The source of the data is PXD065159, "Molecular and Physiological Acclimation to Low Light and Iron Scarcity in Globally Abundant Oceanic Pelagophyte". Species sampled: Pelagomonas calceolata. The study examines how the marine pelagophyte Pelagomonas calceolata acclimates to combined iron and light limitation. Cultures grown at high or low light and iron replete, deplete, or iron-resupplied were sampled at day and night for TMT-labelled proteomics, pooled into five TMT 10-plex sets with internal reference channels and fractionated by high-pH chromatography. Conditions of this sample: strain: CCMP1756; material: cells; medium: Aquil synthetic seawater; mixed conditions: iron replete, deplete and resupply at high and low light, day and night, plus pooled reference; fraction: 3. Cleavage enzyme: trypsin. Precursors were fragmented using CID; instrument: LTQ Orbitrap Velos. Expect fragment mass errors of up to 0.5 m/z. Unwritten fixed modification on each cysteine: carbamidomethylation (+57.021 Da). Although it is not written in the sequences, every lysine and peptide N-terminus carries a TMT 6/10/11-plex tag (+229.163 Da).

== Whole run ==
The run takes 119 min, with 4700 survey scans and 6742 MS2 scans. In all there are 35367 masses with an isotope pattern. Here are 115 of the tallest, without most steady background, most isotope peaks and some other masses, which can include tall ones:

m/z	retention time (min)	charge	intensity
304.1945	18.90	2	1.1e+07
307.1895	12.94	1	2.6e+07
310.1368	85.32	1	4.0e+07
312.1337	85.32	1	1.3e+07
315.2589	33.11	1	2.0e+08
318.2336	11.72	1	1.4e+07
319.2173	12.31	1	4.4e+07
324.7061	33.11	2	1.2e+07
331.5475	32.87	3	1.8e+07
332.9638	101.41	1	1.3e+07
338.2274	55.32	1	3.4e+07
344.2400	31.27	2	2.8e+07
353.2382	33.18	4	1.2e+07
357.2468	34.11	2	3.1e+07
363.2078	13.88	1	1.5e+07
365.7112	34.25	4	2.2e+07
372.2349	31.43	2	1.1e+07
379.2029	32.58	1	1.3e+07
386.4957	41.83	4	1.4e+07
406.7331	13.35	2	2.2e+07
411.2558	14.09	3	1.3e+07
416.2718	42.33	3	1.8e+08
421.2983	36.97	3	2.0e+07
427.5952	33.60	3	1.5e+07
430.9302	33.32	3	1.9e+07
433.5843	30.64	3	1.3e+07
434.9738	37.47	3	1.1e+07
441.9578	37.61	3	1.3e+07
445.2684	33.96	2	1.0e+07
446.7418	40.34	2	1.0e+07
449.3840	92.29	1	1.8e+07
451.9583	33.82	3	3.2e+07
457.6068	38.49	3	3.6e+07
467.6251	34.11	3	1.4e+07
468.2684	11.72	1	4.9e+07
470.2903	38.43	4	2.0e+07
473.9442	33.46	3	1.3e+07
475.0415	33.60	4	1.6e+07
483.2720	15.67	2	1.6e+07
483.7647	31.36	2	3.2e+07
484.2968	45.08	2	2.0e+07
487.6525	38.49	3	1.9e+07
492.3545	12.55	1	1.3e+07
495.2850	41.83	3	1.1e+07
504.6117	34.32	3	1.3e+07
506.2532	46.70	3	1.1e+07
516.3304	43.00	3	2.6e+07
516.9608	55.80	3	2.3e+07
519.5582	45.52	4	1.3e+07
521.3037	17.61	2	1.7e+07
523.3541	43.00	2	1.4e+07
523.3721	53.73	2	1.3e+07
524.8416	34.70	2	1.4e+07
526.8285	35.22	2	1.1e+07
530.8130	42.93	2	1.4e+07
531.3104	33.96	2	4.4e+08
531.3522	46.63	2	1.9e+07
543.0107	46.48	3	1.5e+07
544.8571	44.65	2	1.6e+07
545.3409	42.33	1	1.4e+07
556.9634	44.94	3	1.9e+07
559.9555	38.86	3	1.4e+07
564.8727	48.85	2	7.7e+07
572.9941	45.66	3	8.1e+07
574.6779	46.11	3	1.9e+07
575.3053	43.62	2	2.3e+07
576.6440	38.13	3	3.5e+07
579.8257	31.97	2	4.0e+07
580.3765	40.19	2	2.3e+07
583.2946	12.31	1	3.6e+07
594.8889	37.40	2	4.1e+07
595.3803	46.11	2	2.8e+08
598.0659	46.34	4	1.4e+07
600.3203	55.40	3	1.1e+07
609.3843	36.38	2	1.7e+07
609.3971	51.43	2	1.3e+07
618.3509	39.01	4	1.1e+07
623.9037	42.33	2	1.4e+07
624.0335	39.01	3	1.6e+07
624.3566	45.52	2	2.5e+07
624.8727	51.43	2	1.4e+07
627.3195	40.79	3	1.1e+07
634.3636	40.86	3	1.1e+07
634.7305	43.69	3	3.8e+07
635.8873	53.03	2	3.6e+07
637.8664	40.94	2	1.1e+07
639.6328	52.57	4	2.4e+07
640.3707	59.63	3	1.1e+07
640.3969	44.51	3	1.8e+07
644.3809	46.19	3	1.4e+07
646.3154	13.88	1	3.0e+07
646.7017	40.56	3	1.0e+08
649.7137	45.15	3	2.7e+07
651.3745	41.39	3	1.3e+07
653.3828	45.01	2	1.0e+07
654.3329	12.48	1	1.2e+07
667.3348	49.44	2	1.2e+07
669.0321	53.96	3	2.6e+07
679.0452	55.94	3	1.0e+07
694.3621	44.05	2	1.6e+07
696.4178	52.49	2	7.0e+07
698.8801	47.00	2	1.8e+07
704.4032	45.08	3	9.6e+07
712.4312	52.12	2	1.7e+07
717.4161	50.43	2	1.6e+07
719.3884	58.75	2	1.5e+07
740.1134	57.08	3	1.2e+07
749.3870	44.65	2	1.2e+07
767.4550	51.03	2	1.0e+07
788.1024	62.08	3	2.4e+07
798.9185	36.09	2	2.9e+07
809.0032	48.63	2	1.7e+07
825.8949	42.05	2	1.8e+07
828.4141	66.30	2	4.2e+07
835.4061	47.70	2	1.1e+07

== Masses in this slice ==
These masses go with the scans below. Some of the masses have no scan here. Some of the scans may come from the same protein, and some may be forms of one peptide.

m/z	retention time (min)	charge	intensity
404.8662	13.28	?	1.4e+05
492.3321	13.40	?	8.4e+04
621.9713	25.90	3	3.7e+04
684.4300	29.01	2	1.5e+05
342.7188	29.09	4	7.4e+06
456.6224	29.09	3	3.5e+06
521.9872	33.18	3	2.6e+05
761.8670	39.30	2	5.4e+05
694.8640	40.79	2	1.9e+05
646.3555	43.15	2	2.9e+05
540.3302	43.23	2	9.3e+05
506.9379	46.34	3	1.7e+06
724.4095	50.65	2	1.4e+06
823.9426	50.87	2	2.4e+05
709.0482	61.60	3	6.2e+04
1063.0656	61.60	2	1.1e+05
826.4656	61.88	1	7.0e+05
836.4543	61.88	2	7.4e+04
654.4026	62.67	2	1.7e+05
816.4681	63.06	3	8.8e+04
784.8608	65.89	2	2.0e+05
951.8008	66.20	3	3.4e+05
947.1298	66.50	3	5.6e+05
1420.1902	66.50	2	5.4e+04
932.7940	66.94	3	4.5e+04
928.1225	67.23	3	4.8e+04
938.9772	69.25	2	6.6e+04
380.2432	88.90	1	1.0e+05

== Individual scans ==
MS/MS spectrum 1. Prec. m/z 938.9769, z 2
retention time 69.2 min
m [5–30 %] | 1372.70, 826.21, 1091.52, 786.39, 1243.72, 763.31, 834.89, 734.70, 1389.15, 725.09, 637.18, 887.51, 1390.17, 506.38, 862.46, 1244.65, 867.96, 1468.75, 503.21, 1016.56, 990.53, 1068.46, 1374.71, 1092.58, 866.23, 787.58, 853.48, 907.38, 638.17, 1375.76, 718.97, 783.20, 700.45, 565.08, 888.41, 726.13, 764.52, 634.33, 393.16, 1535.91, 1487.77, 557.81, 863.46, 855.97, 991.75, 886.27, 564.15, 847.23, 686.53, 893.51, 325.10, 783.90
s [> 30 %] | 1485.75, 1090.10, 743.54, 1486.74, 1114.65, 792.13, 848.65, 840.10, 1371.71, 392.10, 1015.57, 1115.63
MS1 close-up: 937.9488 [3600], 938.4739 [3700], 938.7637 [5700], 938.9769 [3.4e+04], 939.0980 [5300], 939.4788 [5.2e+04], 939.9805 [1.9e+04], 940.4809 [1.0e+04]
Match: LCPWTQVEQNPIY (99%)
From: Intraflagellar transport protein 172 homolog (PECAL_2P19090, A0A8J2SIY0)
Marked peaks: 1485.75 -> b10, 1486.74 -> b10 M+1, 1114.65 -> b7, 1371.71 -> b9, 392.10 -> y3, 1015.57 -> b6, 1115.63 -> b7 M+1, 1372.70 -> b9 M+1, 1091.52 -> y9, 786.39 -> b4, 1243.72 -> b8, 763.31 -> y6, 887.51 -> b5, 506.38 -> y4, 862.46 -> y7, 1244.65 -> b8 M+1, 1468.75 -> b10-NH3, 503.21 -> b2, 1016.56 -> b6 M+1, 990.53 -> y8, 1374.71 -> y11, 1092.58 -> y9 M+1, 787.58 -> b4 M+1, 1375.76 -> y11 M+1, 888.41 -> b5 M+1, 634.33 -> y5, 393.16 -> y3 M+1, 863.46 -> y7 M+1

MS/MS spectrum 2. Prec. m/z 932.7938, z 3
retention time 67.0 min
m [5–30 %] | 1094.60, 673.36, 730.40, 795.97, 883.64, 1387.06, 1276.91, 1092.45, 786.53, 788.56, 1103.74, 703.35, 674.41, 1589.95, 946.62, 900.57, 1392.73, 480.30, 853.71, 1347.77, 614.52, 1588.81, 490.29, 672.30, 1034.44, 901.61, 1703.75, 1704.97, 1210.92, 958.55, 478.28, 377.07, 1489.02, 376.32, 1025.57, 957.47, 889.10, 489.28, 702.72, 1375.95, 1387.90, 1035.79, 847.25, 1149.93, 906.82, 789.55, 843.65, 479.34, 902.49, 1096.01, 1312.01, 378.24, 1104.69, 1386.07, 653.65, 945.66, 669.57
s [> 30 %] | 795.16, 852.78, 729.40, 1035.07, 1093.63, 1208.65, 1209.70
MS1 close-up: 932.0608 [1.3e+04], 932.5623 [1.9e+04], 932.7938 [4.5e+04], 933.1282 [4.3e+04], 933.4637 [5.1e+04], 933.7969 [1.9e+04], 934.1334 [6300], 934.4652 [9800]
Match: DIGVDPGPIDPSGPFWEDQEGLAR (90%)
From: a variant or close relative of Uncharacterized protein (PECAL_2P28210, A0A8J2SKX8)
Marked peaks: 795.16 -> y14^2, 852.78 -> y15^2, 729.40 -> b5, 1093.63 -> b9, 1208.65 -> b10, 1209.70 -> b10 M+1, 1094.60 -> b9 M+1, 673.36 -> y6, 730.40 -> b5 M+1, 1092.45 -> y20^2, 1589.95 -> y14 M+1, 1392.73 -> b12, 1347.77 -> y11, 614.52 -> b4, 1588.81 -> y14, 1034.44 -> y19^2, 1703.75 -> y15, 1025.57 -> y19-H2O^2, 957.47 -> y17^2, 702.72 -> y12^2

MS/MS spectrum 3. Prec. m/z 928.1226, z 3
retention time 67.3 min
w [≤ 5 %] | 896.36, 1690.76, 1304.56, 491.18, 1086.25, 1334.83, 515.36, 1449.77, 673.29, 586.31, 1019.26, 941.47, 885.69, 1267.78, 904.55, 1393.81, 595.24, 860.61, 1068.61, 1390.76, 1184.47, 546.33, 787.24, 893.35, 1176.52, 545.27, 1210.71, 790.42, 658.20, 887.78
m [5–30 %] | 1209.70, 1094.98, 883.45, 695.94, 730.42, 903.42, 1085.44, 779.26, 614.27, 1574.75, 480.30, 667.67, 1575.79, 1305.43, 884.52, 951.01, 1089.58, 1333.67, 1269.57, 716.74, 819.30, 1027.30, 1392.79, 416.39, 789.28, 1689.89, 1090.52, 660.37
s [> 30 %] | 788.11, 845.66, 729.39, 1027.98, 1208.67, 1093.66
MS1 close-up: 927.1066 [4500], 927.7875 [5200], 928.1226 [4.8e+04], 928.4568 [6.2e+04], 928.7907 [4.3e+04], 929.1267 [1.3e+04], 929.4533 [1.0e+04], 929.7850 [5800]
Match: DIGVDPGPIDPSGPFWDDQEGLAR (99%)
From: Uncharacterized protein (PECAL_2P28210, A0A8J2SKX8)
Marked peaks: 788.11 -> y14^2, 845.66 -> y15^2, 729.39 -> b5, 1027.98 -> y19^2, 1208.67 -> b10, 1093.66 -> b9, 1209.70 -> b10 M+1, 883.45 -> b7, 695.94 -> y12^2, 730.42 -> b5 M+1, 903.42 -> y8, 1085.44 -> y20^2, 779.26 -> y14-H2O^2 or y14-NH3^2, 614.27 -> b4, 1574.75 -> y14, 667.67 -> y11^2, 1575.79 -> y14 M+1, 1305.43 -> b11, 884.52 -> b7 M+1, 1089.58 -> y9, 1333.67 -> y11, 1392.79 -> b12, 416.39 -> y4, 1689.89 -> y15, 1090.52 -> y9 M+1, 1690.76 -> y15 M+1, 1304.56 -> b23^2, 1334.83 -> y11 M+1, 515.36 -> b3, 1449.77 -> b13, 673.29 -> y6, 904.55 -> y8 M+1, 1393.81 -> b12 M+1, 1390.76 -> y12

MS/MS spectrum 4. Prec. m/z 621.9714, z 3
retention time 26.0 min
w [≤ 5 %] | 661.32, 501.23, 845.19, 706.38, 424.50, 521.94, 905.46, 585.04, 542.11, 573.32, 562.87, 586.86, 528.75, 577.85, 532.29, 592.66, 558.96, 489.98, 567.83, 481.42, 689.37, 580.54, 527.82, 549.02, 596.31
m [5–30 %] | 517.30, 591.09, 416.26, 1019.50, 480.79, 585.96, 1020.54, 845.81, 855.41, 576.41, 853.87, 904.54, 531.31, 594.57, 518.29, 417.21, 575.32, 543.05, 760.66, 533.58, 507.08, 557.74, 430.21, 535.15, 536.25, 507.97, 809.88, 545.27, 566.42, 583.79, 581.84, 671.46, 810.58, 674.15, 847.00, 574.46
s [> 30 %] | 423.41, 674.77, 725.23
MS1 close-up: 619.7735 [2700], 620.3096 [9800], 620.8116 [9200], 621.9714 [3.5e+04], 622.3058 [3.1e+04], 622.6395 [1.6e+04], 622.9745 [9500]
Match: ATDGSQDDSRADAVAR (99%)
From: UBR-type domain-containing protein (PECAL_1P08800, A0A8J2S518)
Marked peaks: 423.41 -> y8^2, 674.77 -> y13^2, 725.23 -> b12^2, 517.30 -> b3, 416.26 -> y4, 1019.50 -> b8, 480.79 -> y9^2, 1020.54 -> b8 M+1, 845.81 -> b15^2, 904.54 -> b7, 531.31 -> y5, 518.29 -> b3 M+1, 417.21 -> y4 M+1, 809.88 -> b14^2, 574.46 -> b4, 661.32 -> b5, 905.46 -> b7 M+1, 532.29 -> y5 M+1

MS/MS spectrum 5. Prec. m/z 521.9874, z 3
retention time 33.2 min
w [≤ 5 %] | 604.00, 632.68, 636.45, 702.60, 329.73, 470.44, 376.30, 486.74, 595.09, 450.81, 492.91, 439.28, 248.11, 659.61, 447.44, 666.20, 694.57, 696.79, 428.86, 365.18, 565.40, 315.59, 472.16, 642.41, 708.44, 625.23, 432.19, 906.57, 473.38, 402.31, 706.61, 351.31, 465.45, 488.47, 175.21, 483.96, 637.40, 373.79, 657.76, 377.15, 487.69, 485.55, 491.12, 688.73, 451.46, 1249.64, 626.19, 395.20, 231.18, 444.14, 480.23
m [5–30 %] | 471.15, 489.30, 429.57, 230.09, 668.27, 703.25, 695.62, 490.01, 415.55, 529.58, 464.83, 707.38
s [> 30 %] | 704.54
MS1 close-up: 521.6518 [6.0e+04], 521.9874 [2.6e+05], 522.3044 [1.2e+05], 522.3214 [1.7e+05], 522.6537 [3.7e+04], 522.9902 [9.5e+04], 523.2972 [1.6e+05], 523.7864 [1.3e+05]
Match: AKAQAEMK (90%)
From: threonine synthase (PCAL00307_LOCUS12747, A0A7S3ZXT9)
Marked peaks: 489.30 -> y2-H2O, 429.57 -> b4^2, 529.58 -> b6^2, 464.83 -> b5^2, 707.38 -> y4, 632.68 -> y7^2, 636.45 -> y3, 329.73 -> b2^2, 376.30 -> y1, 595.09 -> b7^2, 365.18 -> b3^2, 708.44 -> y4 M+1, 637.40 -> y3 M+1

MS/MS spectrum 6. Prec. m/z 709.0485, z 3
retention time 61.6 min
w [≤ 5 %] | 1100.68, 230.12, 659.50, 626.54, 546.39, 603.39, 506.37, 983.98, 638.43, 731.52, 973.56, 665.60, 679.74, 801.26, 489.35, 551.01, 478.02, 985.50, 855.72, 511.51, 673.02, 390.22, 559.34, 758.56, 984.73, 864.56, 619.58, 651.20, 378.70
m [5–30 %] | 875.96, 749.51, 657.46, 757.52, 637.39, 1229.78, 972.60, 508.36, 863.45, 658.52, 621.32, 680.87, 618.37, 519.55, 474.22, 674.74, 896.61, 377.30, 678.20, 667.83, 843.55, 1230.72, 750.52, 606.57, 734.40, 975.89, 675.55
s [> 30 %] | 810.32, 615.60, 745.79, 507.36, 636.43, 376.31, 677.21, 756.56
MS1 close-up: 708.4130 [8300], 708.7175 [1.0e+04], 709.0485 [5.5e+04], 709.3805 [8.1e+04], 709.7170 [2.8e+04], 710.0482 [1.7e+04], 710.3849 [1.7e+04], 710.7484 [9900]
Match: QEGIVSEQEFLEMK (99%)
From: Globin domain-containing protein (PECAL_6P03410, A0A8J2T2C1)
Marked peaks: 810.32 -> b12^2, 615.60 -> b9^2, 745.79 -> b11^2, 507.36 -> y2, 636.43 -> y3, 376.31 -> y1, 756.56 -> b5, 749.51 -> y4, 657.46 -> b4, 757.52 -> b5 M+1, 637.39 -> y3 M+1, 1229.78 -> b9, 972.60 -> b7, 508.36 -> y2 M+1, 618.37 -> y3-H2O, 896.61 -> y5, 377.30 -> y1 M+1, 843.55 -> b6, 1230.72 -> b9 M+1, 750.52 -> y4 M+1, 1100.68 -> b8, 731.52 -> y4-H2O, 973.56 -> b7 M+1, 489.35 -> y2-H2O, 551.01 -> b8^2

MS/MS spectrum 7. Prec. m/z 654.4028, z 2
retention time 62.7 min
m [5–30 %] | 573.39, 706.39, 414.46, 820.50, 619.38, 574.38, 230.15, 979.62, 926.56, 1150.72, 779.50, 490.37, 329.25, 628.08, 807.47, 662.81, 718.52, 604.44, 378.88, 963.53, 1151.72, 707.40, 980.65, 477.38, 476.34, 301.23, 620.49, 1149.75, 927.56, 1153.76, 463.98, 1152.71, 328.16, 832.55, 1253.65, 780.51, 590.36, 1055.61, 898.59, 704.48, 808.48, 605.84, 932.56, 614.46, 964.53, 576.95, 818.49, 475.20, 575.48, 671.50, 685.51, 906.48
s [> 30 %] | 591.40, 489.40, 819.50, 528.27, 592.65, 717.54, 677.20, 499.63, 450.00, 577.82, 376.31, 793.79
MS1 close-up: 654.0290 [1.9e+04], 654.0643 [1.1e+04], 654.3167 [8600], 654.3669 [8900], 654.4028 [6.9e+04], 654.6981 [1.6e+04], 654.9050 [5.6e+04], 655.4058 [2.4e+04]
Match: VFDIDIK (99%)
From: 7-dehydrocholesterol reductase (PCAL00307_LOCUS9423, A0A7S3ZU09)
Marked peaks: 591.40 -> b3, 489.40 -> y2, 819.50 -> b5, 717.54 -> y4, 376.31 -> y1, 573.39 -> b3-H2O, 820.50 -> b5 M+1, 979.62 -> y6, 329.25 -> b1, 718.52 -> y4 M+1, 604.44 -> y3, 980.65 -> y6 M+1, 476.34 -> b2, 301.23 -> a1, 832.55 -> y5, 704.48 -> b4, 932.56 -> b6

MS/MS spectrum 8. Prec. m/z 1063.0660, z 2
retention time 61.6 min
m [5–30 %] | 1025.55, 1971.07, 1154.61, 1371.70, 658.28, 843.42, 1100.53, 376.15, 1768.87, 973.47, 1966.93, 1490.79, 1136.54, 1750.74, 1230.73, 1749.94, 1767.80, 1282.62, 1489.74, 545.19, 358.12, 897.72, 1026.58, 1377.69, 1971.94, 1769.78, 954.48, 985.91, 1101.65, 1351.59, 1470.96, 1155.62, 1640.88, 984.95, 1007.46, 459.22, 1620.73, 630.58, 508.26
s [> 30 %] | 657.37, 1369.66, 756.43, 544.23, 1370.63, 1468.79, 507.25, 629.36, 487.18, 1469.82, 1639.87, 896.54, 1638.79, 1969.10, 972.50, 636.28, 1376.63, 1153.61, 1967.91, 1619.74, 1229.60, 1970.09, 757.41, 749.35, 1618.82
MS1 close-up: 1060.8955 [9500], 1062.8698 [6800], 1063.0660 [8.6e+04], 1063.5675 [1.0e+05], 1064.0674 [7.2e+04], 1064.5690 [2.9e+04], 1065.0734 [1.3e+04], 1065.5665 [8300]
Same neutral mass as scan 6, at another charge and at about the same time. Recurring here: scan 6's b7, b8, b9, y1, y2, y3, y4 and y5.
Match: QEGIVSEQEFLEMK (99%)
From: Globin domain-containing protein (PECAL_6P03410, A0A8J2T2C1)
Marked peaks: 657.37 -> b4, 1369.66 -> y9, 756.43 -> b5, 544.23 -> b3, 1370.63 -> y9 M+1, 1468.79 -> y10, 507.25 -> y2, 629.36 -> a4, 487.18 -> b2, 1469.82 -> y10 M+1, 1639.87 -> y12 M+1, 896.54 -> y5, 1638.79 -> y12, 972.50 -> b7, 636.28 -> y3, 1376.63 -> b10, 1153.61 -> y7, 1619.74 -> b12 M+1, 1229.60 -> b9, 757.41 -> b5 M+1, 749.35 -> y4, 1618.82 -> b12, 1025.55 -> y6, 1154.61 -> y7 M+1, 658.28 -> b4 M+1, 843.42 -> b6, 1100.53 -> b8, 376.15 -> y1, 1768.87 -> y13 M+1, 973.47 -> b7 M+1, 1490.79 -> b11 M+1, 1136.54 -> y7-NH3, 1230.73 -> b9 M+1, 1749.94 -> b13 or y13-H2O, 1767.80 -> y13, 1282.62 -> y8, 1489.74 -> b11, 545.19 -> b3 M+1, 358.12 -> b1, 897.72 -> y5 M+1, 1026.58 -> y6 M+1, 1377.69 -> b10 M+1, 954.48 -> b7-H2O, 1101.65 -> b8 M+1, 1351.59 -> y9-H2O, 1007.46 -> y6-H2O, 459.22 -> a2, 508.26 -> y2 M+1

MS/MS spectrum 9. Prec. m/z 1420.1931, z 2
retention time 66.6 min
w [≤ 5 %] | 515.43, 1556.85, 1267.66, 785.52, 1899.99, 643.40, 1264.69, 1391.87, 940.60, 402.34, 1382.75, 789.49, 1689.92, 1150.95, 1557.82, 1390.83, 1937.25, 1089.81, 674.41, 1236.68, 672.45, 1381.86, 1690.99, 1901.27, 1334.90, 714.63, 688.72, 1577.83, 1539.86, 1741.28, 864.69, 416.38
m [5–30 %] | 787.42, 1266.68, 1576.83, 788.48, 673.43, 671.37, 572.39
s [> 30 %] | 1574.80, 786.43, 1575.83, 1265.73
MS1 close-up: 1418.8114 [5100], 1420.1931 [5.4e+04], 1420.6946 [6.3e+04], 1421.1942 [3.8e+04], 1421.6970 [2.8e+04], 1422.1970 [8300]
Compared with scan 3, this peptide measures about 57.03 Da heavier. Shared peaks include scan 3's y4, y6, y12, y14 and y15. Moved by the same mass: scan 3's b3 to 572.39 (b4 here), b4 to 671.37 (b5 here), b5 to 786.43 (b6 here), b7 to 940.60 (b8 here), b10 to 1265.73 (b11 here).
Match: GDIGVDPGPIDPSGPFWDDQEGLAR (99%)
From: Uncharacterized protein (PECAL_2P28210, A0A8J2SKX8)
Marked peaks: 1574.80 -> y14, 786.43 -> b6, 1575.83 -> y14 M+1, 1265.73 -> b11, 787.42 -> b6 M+1, 1266.68 -> b11 M+1, 788.48 -> y7, 673.43 -> y6, 671.37 -> b5, 572.39 -> b4, 515.43 -> b3, 1556.85 -> y14-H2O, 1899.99 -> y17, 643.40 -> a5, 940.60 -> b8, 402.34 -> b2, 789.49 -> y7 M+1, 1689.92 -> y15, 1390.83 -> y12, 674.41 -> y6 M+1, 1236.68 -> y10, 672.45 -> b5 M+1, 1690.99 -> y15 M+1, 416.38 -> y4

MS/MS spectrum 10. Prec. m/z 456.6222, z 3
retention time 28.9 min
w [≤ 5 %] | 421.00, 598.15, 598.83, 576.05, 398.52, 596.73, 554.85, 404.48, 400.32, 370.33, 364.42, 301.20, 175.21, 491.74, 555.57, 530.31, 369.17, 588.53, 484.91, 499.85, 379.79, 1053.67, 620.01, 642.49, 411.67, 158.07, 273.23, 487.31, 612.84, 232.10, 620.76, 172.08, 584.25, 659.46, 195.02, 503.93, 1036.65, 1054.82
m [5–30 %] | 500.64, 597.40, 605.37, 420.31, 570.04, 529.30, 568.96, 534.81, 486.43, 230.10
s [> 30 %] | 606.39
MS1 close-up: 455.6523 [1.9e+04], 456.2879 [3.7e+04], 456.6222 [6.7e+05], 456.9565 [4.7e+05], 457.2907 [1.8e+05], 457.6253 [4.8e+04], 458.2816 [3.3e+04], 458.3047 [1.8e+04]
Match: AVEIKHGR (99%)
From: Uncharacterized protein (PECAL_2P28210, A0A8J2SKX8)
Marked peaks: 500.64 -> b5^2, 597.40 -> b7^2, 420.31 -> y5^2, 529.30 -> b3, 568.96 -> b6^2, 400.32 -> b2, 301.20 -> b1, 175.21 -> y1, 530.31 -> b3 M+1, 369.17 -> y3, 588.53 -> b7-H2O^2, 484.91 -> y6^2

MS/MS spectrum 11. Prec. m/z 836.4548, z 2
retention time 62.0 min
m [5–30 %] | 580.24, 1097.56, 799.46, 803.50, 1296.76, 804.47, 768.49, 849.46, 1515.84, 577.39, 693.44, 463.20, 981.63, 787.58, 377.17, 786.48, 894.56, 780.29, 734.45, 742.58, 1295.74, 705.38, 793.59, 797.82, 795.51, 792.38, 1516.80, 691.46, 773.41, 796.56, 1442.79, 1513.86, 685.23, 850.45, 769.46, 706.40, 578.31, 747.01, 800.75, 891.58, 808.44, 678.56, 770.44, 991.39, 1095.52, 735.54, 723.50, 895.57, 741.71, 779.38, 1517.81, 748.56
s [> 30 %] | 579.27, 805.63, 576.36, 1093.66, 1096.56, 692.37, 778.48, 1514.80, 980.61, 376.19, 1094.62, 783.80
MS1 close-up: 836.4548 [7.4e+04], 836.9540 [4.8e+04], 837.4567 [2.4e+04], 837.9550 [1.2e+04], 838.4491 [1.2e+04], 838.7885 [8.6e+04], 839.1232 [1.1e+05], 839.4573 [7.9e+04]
Match: FSDLMASDLSK (99%)
From: Prolyl endopeptidase (PECAL_4P10840, A0A8J2SJ35)
Marked peaks: 579.27 -> b3, 576.36 -> y3, 1093.66 -> y8, 1096.56 -> b8, 692.37 -> b4, 778.48 -> y5, 980.61 -> y7, 376.19 -> y1, 1094.62 -> y8 M+1, 580.24 -> b3 M+1, 1097.56 -> b8 M+1, 1296.76 -> b10, 849.46 -> y6, 577.39 -> y3 M+1, 693.44 -> b4 M+1, 463.20 -> y2, 981.63 -> y7 M+1, 894.56 -> b6, 1295.74 -> y10, 691.46 -> y4, 850.45 -> y6 M+1, 895.57 -> b6 M+1, 779.38 -> y5 M+1

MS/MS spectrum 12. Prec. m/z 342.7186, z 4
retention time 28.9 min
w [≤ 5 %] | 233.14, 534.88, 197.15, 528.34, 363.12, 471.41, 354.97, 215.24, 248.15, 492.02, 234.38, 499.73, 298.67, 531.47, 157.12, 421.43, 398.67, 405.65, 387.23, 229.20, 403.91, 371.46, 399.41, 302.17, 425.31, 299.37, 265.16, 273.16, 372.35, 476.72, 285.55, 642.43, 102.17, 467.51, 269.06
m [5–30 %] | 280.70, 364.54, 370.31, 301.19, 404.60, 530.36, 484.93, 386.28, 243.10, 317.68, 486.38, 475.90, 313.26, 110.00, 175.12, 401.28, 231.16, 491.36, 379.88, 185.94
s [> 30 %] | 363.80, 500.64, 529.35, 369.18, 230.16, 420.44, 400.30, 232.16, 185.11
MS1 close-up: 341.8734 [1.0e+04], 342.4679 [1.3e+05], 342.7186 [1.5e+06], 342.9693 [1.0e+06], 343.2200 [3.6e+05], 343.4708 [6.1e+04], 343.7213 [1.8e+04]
The same neutral mass as scan 10, at another charge and at about the same time. Recurring here: scan 10's b1, b2, b3, b5^2, y1, y3, y5^2 and y6^2.
Match: AVEIKHGR (99%)
From: Uncharacterized protein (PECAL_2P28210, A0A8J2SKX8)
Marked peaks: 363.80 -> y4^2, 500.64 -> b5^2, 529.35 -> b3, 369.18 -> y3, 420.44 -> y5^2, 400.30 -> b2, 232.16 -> y2, 185.11 -> y3^2, 280.70 -> y5^3, 370.31 -> y3 M+1, 301.19 -> b1, 530.36 -> b3 M+1, 484.93 -> y6^2, 243.10 -> y4^3, 475.90 -> y6-H2O^2, 110.00 -> immonium H, 175.12 -> y1, 401.28 -> b2 M+1, 157.12 -> y1-H2O, 642.43 -> b4

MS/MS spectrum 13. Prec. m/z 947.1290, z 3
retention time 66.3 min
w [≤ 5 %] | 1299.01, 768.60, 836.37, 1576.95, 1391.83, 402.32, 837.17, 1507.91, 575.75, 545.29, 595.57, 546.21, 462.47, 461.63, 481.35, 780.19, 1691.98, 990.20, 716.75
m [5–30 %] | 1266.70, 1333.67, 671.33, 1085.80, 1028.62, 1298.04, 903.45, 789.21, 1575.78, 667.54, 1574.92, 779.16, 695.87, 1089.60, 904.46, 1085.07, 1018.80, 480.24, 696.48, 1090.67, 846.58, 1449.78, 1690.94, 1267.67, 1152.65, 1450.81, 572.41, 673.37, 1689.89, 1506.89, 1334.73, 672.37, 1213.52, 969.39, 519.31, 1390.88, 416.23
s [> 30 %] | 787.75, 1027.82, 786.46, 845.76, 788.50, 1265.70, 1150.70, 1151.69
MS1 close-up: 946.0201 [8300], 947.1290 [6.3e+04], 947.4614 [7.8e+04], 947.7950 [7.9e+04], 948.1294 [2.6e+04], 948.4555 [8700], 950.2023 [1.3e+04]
The same neutral mass as scan 9, in a different charge state and at about the same time. Shared peaks include that scan's b4, b5, b6, b11, y4, y6, y14 and y15.
Match: GDIGVDPGPIDPSGPFWDDQEGLAR (99%)
From: Uncharacterized protein (PECAL_2P28210, A0A8J2SKX8)
Marked peaks: 787.75 -> y14^2, 1027.82 -> y19^2, 786.46 -> b6, 845.76 -> y15^2, 1265.70 -> b11, 1150.70 -> b10, 1151.69 -> b10 M+1, 1266.70 -> b11 M+1, 1333.67 -> y11, 671.33 -> b5, 1298.04 -> b23^2, 903.45 -> y8, 1575.78 -> y14 M+1, 667.54 -> y11^2, 1574.92 -> y14, 695.87 -> y12^2, 1089.60 -> y9, 904.46 -> y8 M+1, 1085.07 -> y20^2, 1090.67 -> y9 M+1, 1449.78 -> b13, 1690.94 -> y15 M+1, 1450.81 -> b13 M+1, 572.41 -> b4, 673.37 -> y6, 1689.89 -> y15, 1506.89 -> b14, 1334.73 -> y11 M+1, 672.37 -> b5 M+1, 416.23 -> y4, 402.32 -> b2, 1507.91 -> b14 M+1

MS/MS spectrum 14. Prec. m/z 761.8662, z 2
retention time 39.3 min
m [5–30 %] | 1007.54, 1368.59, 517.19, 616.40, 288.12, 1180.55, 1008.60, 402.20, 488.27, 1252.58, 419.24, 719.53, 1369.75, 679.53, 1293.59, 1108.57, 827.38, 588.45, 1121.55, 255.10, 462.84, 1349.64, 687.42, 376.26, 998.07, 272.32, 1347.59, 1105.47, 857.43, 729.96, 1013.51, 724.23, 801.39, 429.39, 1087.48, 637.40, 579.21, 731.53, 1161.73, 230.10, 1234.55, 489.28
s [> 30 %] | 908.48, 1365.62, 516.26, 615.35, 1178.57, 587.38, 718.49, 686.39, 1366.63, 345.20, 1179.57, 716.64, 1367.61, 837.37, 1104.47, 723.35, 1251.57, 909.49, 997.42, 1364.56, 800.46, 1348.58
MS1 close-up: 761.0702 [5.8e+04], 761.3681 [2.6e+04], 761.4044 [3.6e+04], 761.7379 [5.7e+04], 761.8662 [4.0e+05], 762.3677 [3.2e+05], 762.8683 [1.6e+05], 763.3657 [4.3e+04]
Match: DGNVANGSCFPR (99%)
From: Coatomer subunit alpha (PECAL_5P09340, A0A8J2X1H8)
Marked peaks: 908.48 -> y8, 516.26 -> b3, 615.35 -> b4, 1178.57 -> y11, 587.38 -> a4, 686.39 -> b5, 345.20 -> b1, 1179.57 -> y11 M+1, 837.37 -> y7, 1104.47 -> b9, 723.35 -> y6, 1251.57 -> b10, 909.49 -> y8 M+1, 800.46 -> b6, 1348.58 -> b11, 1007.54 -> y9, 517.19 -> b3 M+1, 616.40 -> b4 M+1, 1008.60 -> y9 M+1, 402.20 -> b2, 488.27 -> a3, 1252.58 -> b10 M+1, 419.24 -> y3, 1121.55 -> y10, 255.10 -> y2-NH3, 1349.64 -> b11 M+1, 687.42 -> b5 M+1, 272.32 -> y2, 1105.47 -> b9 M+1, 857.43 -> b7, 724.23 -> y6 M+1, 801.39 -> b6 M+1, 1087.48 -> b9-NH3, 579.21 -> y4, 1234.55 -> b10-NH3

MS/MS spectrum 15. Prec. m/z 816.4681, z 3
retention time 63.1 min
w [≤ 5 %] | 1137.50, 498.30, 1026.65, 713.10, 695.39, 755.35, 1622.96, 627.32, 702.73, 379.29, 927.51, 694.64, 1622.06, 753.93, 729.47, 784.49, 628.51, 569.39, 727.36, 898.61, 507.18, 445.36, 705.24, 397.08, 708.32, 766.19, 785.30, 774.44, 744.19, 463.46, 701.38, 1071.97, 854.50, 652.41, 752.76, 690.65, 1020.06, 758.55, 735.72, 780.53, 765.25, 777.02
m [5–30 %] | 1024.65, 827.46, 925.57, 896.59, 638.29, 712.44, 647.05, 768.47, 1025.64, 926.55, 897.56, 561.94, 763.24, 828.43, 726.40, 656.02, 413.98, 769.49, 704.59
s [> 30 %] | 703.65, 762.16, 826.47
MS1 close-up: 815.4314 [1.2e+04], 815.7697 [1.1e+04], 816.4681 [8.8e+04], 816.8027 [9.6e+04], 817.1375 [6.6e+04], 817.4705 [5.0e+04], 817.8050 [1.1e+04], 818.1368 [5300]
Match: SQPLIQPESTLVVPCAPIIR (99%)
From: WW domain-containing protein (PECAL_4P09290, A0A8J2WYM1)
Marked peaks: 703.65 -> b11-H2O^2, 762.16 -> b12^2, 826.47 -> y7, 1024.65 -> y9, 827.46 -> y7 M+1, 925.57 -> y8, 896.59 -> b6, 638.29 -> b4-NH3, 712.44 -> b11^2, 647.05 -> b10-H2O^2, 768.47 -> b5, 1025.64 -> y9 M+1, 926.55 -> y8 M+1, 897.56 -> b6 M+1, 561.94 -> b8^2, 656.02 -> b10^2, 769.49 -> b5 M+1, 498.30 -> y4, 1622.96 -> b13 M+1, 1622.06 -> b13, 729.47 -> y6, 445.36 -> b2, 463.46 -> y8^2

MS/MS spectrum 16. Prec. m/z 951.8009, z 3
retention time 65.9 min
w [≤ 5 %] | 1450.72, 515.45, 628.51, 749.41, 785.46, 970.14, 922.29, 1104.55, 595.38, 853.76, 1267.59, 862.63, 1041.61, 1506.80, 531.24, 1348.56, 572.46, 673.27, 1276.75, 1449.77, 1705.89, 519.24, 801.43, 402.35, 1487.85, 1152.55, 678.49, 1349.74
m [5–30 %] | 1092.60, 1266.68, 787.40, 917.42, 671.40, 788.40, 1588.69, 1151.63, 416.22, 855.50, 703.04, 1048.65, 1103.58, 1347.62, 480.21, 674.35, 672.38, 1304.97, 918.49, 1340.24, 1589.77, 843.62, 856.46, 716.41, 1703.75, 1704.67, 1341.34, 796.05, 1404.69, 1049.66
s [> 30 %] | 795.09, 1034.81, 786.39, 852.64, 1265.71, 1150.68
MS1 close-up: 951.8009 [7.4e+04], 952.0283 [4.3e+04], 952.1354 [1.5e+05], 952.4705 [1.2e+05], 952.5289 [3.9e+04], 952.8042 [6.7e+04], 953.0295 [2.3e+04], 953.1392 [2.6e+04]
Relative to scan 2, this peptide measures about 57.02 Da heavier. The peaks in common include scan 2's y11, y12^2, y14, y14^2, y15, y15^2 and y19^2. Shifted by that mass: scan 2's b4 to 671.40 (b5 here), b5 to 786.39 (b6 here), b9 to 1150.68 (b10 here), b10 to 1265.71 (b11 here), b12 to 1449.77 (b13 here).
Match: GDIGVDPGPIDPSGPFWEDQEGLAR (99%)
From: a variant or close relative of Uncharacterized protein (PECAL_2P28210, A0A8J2SKX8)
Marked peaks: 795.09 -> y14^2, 1034.81 -> y19^2, 786.39 -> b6, 852.64 -> y15^2, 1265.71 -> b11, 1150.68 -> b10, 1266.68 -> b11 M+1, 787.40 -> b6 M+1, 917.42 -> y8, 671.40 -> b5, 788.40 -> y7, 1588.69 -> y14, 1151.63 -> b10 M+1, 416.22 -> y4, 855.50 -> a7, 703.04 -> y12^2, 1103.58 -> y9, 1347.62 -> y11, 674.35 -> y11^2, 672.38 -> b5 M+1, 1304.97 -> b23^2, 918.49 -> y8 M+1, 1340.24 -> b24^2, 1589.77 -> y14 M+1, 716.41 -> b13-H2O^2, 1703.75 -> y15, 1704.67 -> y15 M+1, 1404.69 -> y12, 1104.55 -> y9 M+1, 1506.80 -> b14, 1348.56 -> y11 M+1, 572.46 -> b4, 1449.77 -> b13, 402.35 -> b2

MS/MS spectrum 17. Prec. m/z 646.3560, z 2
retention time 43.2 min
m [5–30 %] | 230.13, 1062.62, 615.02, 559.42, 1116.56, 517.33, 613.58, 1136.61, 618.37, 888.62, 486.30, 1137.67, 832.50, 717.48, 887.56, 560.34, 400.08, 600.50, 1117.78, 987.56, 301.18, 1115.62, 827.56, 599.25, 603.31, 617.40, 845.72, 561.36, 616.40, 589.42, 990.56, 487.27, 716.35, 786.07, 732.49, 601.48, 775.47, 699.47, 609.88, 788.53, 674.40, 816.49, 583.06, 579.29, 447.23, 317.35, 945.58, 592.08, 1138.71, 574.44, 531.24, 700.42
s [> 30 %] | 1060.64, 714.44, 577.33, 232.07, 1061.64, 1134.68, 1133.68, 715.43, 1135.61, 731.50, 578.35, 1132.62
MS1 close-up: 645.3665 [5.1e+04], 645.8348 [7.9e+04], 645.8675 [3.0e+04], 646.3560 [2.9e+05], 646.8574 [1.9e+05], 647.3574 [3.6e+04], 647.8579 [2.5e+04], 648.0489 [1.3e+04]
Match: TGETITLDGR (90%)
From: Thioredoxin domain-containing protein (PECAL_6P15270, A0A8J2T230)
Marked peaks: 1060.64 -> b8, 232.07 -> y2, 1061.64 -> b8 M+1, 731.50 -> b5, 517.33 -> b3, 618.37 -> b4, 832.50 -> b6, 561.36 -> y5, 732.49 -> b5 M+1, 775.47 -> y7, 674.40 -> y6, 945.58 -> b7

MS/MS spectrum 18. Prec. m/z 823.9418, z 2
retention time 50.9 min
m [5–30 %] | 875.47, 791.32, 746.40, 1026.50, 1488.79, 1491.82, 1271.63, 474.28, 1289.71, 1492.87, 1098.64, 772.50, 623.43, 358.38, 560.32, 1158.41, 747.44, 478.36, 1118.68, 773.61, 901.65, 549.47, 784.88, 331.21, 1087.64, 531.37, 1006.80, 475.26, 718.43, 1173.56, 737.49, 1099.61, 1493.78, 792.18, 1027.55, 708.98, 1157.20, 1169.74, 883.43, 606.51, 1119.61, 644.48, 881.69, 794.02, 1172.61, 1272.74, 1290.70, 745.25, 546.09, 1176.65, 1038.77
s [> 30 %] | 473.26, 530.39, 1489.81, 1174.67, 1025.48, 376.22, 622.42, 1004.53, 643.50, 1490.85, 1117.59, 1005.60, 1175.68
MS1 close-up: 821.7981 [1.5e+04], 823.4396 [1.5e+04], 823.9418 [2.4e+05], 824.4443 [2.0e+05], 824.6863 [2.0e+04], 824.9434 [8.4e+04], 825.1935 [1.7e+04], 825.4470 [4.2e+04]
Match: QDSWEEIGPK (99%)
From: Intraflagellar transport protein 172 homolog (PECAL_2P19090, A0A8J2SIY0)
Marked peaks: 473.26 -> b2, 530.39 -> y3, 1174.67 -> y8, 376.22 -> y1, 1004.53 -> b6, 643.50 -> y4, 1117.59 -> b7, 1005.60 -> b6 M+1, 1175.68 -> y8 M+1, 875.47 -> b5, 746.40 -> b4, 1271.63 -> b9, 474.28 -> b2 M+1, 1289.71 -> y9, 772.50 -> y5, 358.38 -> b1 or y1-H2O, 560.32 -> b3, 747.44 -> b4 M+1, 1118.68 -> b7 M+1, 901.65 -> y6, 1087.64 -> y7, 531.37 -> y3 M+1, 718.43 -> a4, 644.48 -> y4 M+1, 1272.74 -> b9 M+1, 1290.70 -> y9 M+1

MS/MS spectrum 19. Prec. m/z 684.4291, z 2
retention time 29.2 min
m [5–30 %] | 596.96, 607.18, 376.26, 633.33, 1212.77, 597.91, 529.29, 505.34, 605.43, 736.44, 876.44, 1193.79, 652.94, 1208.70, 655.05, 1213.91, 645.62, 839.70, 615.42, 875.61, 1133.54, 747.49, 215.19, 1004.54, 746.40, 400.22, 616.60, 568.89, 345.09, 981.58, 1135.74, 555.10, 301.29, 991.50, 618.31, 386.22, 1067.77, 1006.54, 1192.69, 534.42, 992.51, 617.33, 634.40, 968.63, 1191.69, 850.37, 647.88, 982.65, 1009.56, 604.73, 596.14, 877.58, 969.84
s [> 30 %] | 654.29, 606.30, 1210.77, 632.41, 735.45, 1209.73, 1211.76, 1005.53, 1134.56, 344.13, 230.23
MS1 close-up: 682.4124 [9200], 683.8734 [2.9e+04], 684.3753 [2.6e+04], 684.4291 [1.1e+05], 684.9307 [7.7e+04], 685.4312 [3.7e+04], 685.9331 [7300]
Same neutral mass as scan 10, at another charge and at about the same time. Shared peaks include scan 10's b1, b2 and b3.
Match: AVEIKHGR (90%)
From: Uncharacterized protein (PECAL_2P28210, A0A8J2SKX8)
Marked peaks: 529.29 -> b3, 1193.79 -> b7, 839.70 -> y5, 215.19 -> y2-NH3, 400.22 -> b2, 981.58 -> b5-H2O, 301.29 -> b1, 1067.77 -> y7, 534.42 -> y7^2, 968.63 -> y6

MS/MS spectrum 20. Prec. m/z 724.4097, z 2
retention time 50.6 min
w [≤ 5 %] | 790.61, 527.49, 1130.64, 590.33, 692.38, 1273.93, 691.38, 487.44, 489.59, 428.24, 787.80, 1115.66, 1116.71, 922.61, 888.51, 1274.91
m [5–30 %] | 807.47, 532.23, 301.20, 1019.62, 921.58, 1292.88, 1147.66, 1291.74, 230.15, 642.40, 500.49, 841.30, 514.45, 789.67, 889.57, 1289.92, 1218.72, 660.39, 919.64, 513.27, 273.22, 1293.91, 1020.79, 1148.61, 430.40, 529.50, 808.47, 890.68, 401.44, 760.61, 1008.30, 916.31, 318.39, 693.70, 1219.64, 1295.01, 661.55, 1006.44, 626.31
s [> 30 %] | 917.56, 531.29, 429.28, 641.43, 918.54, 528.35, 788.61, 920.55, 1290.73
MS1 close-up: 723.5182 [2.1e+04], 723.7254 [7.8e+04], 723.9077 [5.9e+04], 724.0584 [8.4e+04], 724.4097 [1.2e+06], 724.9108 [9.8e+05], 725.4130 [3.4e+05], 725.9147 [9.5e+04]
Match: AQVLFEPTASR (99%)
From: Prolyl endopeptidase (PECAL_4P10840, A0A8J2SJ35)
Marked peaks: 917.56 -> b6, 531.29 -> y5, 429.28 -> b2, 641.43 -> b4, 918.54 -> b6 M+1, 528.35 -> b3, 788.61 -> b5, 920.55 -> y8, 807.47 -> y7, 532.23 -> y5 M+1, 301.20 -> b1, 1019.62 -> y9, 921.58 -> y8 M+1, 1147.66 -> y10, 642.40 -> b4 M+1, 500.49 -> a3, 789.67 -> b5 M+1, 889.57 -> a6, 660.39 -> y6, 513.27 -> y5-H2O, 273.22 -> a1, 1020.79 -> y9 M+1, 1148.61 -> y10 M+1, 430.40 -> b2 M+1, 529.50 -> b3 M+1, 808.47 -> y7 M+1, 401.44 -> a2, 760.61 -> a5, 661.55 -> y6 M+1, 1130.64 -> y10-NH3, 1115.66 -> b8

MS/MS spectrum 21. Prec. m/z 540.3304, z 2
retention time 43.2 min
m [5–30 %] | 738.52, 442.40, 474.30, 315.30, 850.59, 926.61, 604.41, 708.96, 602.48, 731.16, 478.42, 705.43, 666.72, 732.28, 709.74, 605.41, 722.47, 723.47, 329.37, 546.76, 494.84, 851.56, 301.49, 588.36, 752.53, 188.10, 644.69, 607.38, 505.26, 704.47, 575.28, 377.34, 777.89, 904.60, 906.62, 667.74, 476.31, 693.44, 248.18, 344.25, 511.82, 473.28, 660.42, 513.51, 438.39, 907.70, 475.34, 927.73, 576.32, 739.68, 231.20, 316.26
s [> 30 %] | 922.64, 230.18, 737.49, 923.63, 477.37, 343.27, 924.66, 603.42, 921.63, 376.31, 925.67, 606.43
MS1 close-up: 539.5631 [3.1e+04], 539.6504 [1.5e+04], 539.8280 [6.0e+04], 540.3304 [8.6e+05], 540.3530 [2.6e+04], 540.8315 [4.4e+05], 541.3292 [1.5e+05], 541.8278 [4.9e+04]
Match: unassigned

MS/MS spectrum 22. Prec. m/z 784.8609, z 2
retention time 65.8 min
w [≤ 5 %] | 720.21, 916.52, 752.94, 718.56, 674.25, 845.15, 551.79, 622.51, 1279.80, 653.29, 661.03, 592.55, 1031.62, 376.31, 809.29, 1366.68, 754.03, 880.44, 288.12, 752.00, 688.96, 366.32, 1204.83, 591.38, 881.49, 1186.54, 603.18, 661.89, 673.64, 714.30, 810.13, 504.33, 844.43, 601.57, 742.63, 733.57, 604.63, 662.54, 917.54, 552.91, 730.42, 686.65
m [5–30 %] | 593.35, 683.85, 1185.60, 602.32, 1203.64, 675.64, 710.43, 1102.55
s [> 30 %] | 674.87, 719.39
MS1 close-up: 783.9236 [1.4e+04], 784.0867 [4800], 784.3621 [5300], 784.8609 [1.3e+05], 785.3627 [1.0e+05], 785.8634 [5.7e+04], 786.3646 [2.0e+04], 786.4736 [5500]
Match: NYDYMDATYAI (90%)
From: Globin domain-containing protein (PECAL_6P03410, A0A8J2T2C1)
Marked peaks: 1185.60 -> b8-H2O, 1203.64 -> b8, 1102.55 -> b7, 916.52 -> b5, 622.51 -> b3, 653.29 -> y6, 1031.62 -> b6, 1204.83 -> b8 M+1, 917.54 -> b5 M+1

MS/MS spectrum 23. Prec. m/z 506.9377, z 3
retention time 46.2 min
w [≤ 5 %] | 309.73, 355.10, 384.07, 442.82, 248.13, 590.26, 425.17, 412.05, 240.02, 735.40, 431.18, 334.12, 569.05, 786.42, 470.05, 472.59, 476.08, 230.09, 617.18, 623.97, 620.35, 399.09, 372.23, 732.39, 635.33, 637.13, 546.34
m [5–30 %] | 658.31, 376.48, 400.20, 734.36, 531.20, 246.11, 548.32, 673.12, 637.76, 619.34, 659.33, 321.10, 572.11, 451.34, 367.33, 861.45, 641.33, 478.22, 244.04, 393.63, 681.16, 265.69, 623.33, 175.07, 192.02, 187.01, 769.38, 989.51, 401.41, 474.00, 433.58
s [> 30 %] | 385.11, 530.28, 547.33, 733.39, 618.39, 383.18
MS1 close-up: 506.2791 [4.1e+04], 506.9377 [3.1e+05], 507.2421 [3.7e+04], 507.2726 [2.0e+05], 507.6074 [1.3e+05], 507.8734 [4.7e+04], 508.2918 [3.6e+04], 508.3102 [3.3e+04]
Match: GLFADQQFHAR (99%)
From: threonine synthase (PCAL00307_LOCUS12747, A0A7S3ZXT9)
Marked peaks: 530.28 -> y4, 547.33 -> b3, 733.39 -> b5, 618.39 -> b4, 383.18 -> y3, 658.31 -> y5, 400.20 -> b2, 734.36 -> b5 M+1, 531.20 -> y4 M+1, 246.11 -> y2, 548.32 -> b3 M+1, 673.12 -> b10^2, 637.76 -> b9^2, 619.34 -> b4 M+1, 659.33 -> y5 M+1, 451.34 -> y7^2, 367.33 -> b5^2, 861.45 -> b6, 641.33 -> y5-NH3, 175.07 -> y1, 769.38 -> y6-NH3, 989.51 -> b7, 384.07 -> y3 M+1, 431.18 -> b6^2, 786.42 -> y6, 372.23 -> a2

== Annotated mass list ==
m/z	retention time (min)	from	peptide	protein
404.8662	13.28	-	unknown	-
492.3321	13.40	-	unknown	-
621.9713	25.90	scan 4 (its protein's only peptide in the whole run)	ATDGSQDDSRADAVAR	UBR-type domain-containing protein (A0A8J2S518) (rests on one peptide)
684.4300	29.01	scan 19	AVEIKHGR	Uncharacterized protein (A0A8J2SKX8)
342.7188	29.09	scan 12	AVEIKHGR	Uncharacterized protein (A0A8J2SKX8)
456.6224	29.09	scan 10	AVEIKHGR	Uncharacterized protein (A0A8J2SKX8)
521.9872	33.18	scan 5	AKAQAEMK	threonine synthase (A0A7S3ZXT9)
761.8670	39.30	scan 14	DGNVANGSCFPR	Coatomer subunit alpha (A0A8J2X1H8)
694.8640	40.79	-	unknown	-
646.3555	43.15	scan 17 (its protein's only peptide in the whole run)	TGETITLDGR	Thioredoxin domain-containing protein (A0A8J2T230) (rests on one peptide)
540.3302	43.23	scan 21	unknown	-
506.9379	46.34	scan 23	GLFADQQFHAR	threonine synthase (A0A7S3ZXT9)
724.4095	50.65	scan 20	AQVLFEPTASR	Prolyl endopeptidase (A0A8J2SJ35)
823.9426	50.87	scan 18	QDSWEEIGPK	Intraflagellar transport protein 172 homolog (A0A8J2SIY0)
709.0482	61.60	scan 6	QEGIVSEQEFLEMK	Globin domain-containing protein (A0A8J2T2C1)
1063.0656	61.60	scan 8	QEGIVSEQEFLEMK	Globin domain-containing protein (A0A8J2T2C1)
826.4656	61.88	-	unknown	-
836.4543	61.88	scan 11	FSDLMASDLSK	Prolyl endopeptidase (A0A8J2SJ35)
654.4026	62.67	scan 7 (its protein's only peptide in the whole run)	VFDIDIK	7-dehydrocholesterol reductase (A0A7S3ZU09) (rests on one peptide)
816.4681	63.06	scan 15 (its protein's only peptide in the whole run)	SQPLIQPESTLVVPCAPIIR	WW domain-containing protein (A0A8J2WYM1) (rests on one peptide)
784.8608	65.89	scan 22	NYDYMDATYAI	Globin domain-containing protein (A0A8J2T2C1)
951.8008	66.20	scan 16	GDIGVDPGPIDPSGPFWEDQEGLAR	a variant or close relative of Uncharacterized protein (A0A8J2SKX8)
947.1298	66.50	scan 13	GDIGVDPGPIDPSGPFWDDQEGLAR	Uncharacterized protein (A0A8J2SKX8)
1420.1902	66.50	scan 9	GDIGVDPGPIDPSGPFWDDQEGLAR	Uncharacterized protein (A0A8J2SKX8)
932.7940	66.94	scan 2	DIGVDPGPIDPSGPFWEDQEGLAR	a variant or close relative of Uncharacterized protein (A0A8J2SKX8)
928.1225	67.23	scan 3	DIGVDPGPIDPSGPFWDDQEGLAR	Uncharacterized protein (A0A8J2SKX8)
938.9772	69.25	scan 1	LCPWTQVEQNPIY	Intraflagellar transport protein 172 homolog (A0A8J2SIY0)
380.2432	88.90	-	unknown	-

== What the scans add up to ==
- Scans 1 and 18: 2 peptides of Intraflagellar transport protein 172 homolog (PECAL_2P19090, A0A8J2SIY0). These scans cover residues 295-304 and 1755-1767 of its 1767 residues.
- Scans 2, 3, 9, 10, 12, 13, 16 and 19: 5 peptides of Uncharacterized protein (PECAL_2P28210, A0A8J2SKX8) or of its close relatives.
- Scans 5 and 23: 2 peptides of threonine synthase (PCAL00307_LOCUS12747, A0A7S3ZXT9). These scans cover residues 208-218 and 355-362 of its 482 residues.
- Scans 6, 8 and 22: 2 peptides of Globin domain-containing protein (PECAL_6P03410, A0A8J2T2C1). These scans cover residues 45-58 and 273-283 of its 283 residues.
- Scans 11 and 20: 2 peptides of Prolyl endopeptidase (PECAL_4P10840, A0A8J2SJ35). These scans cover residues 322-343 of its 728 residues.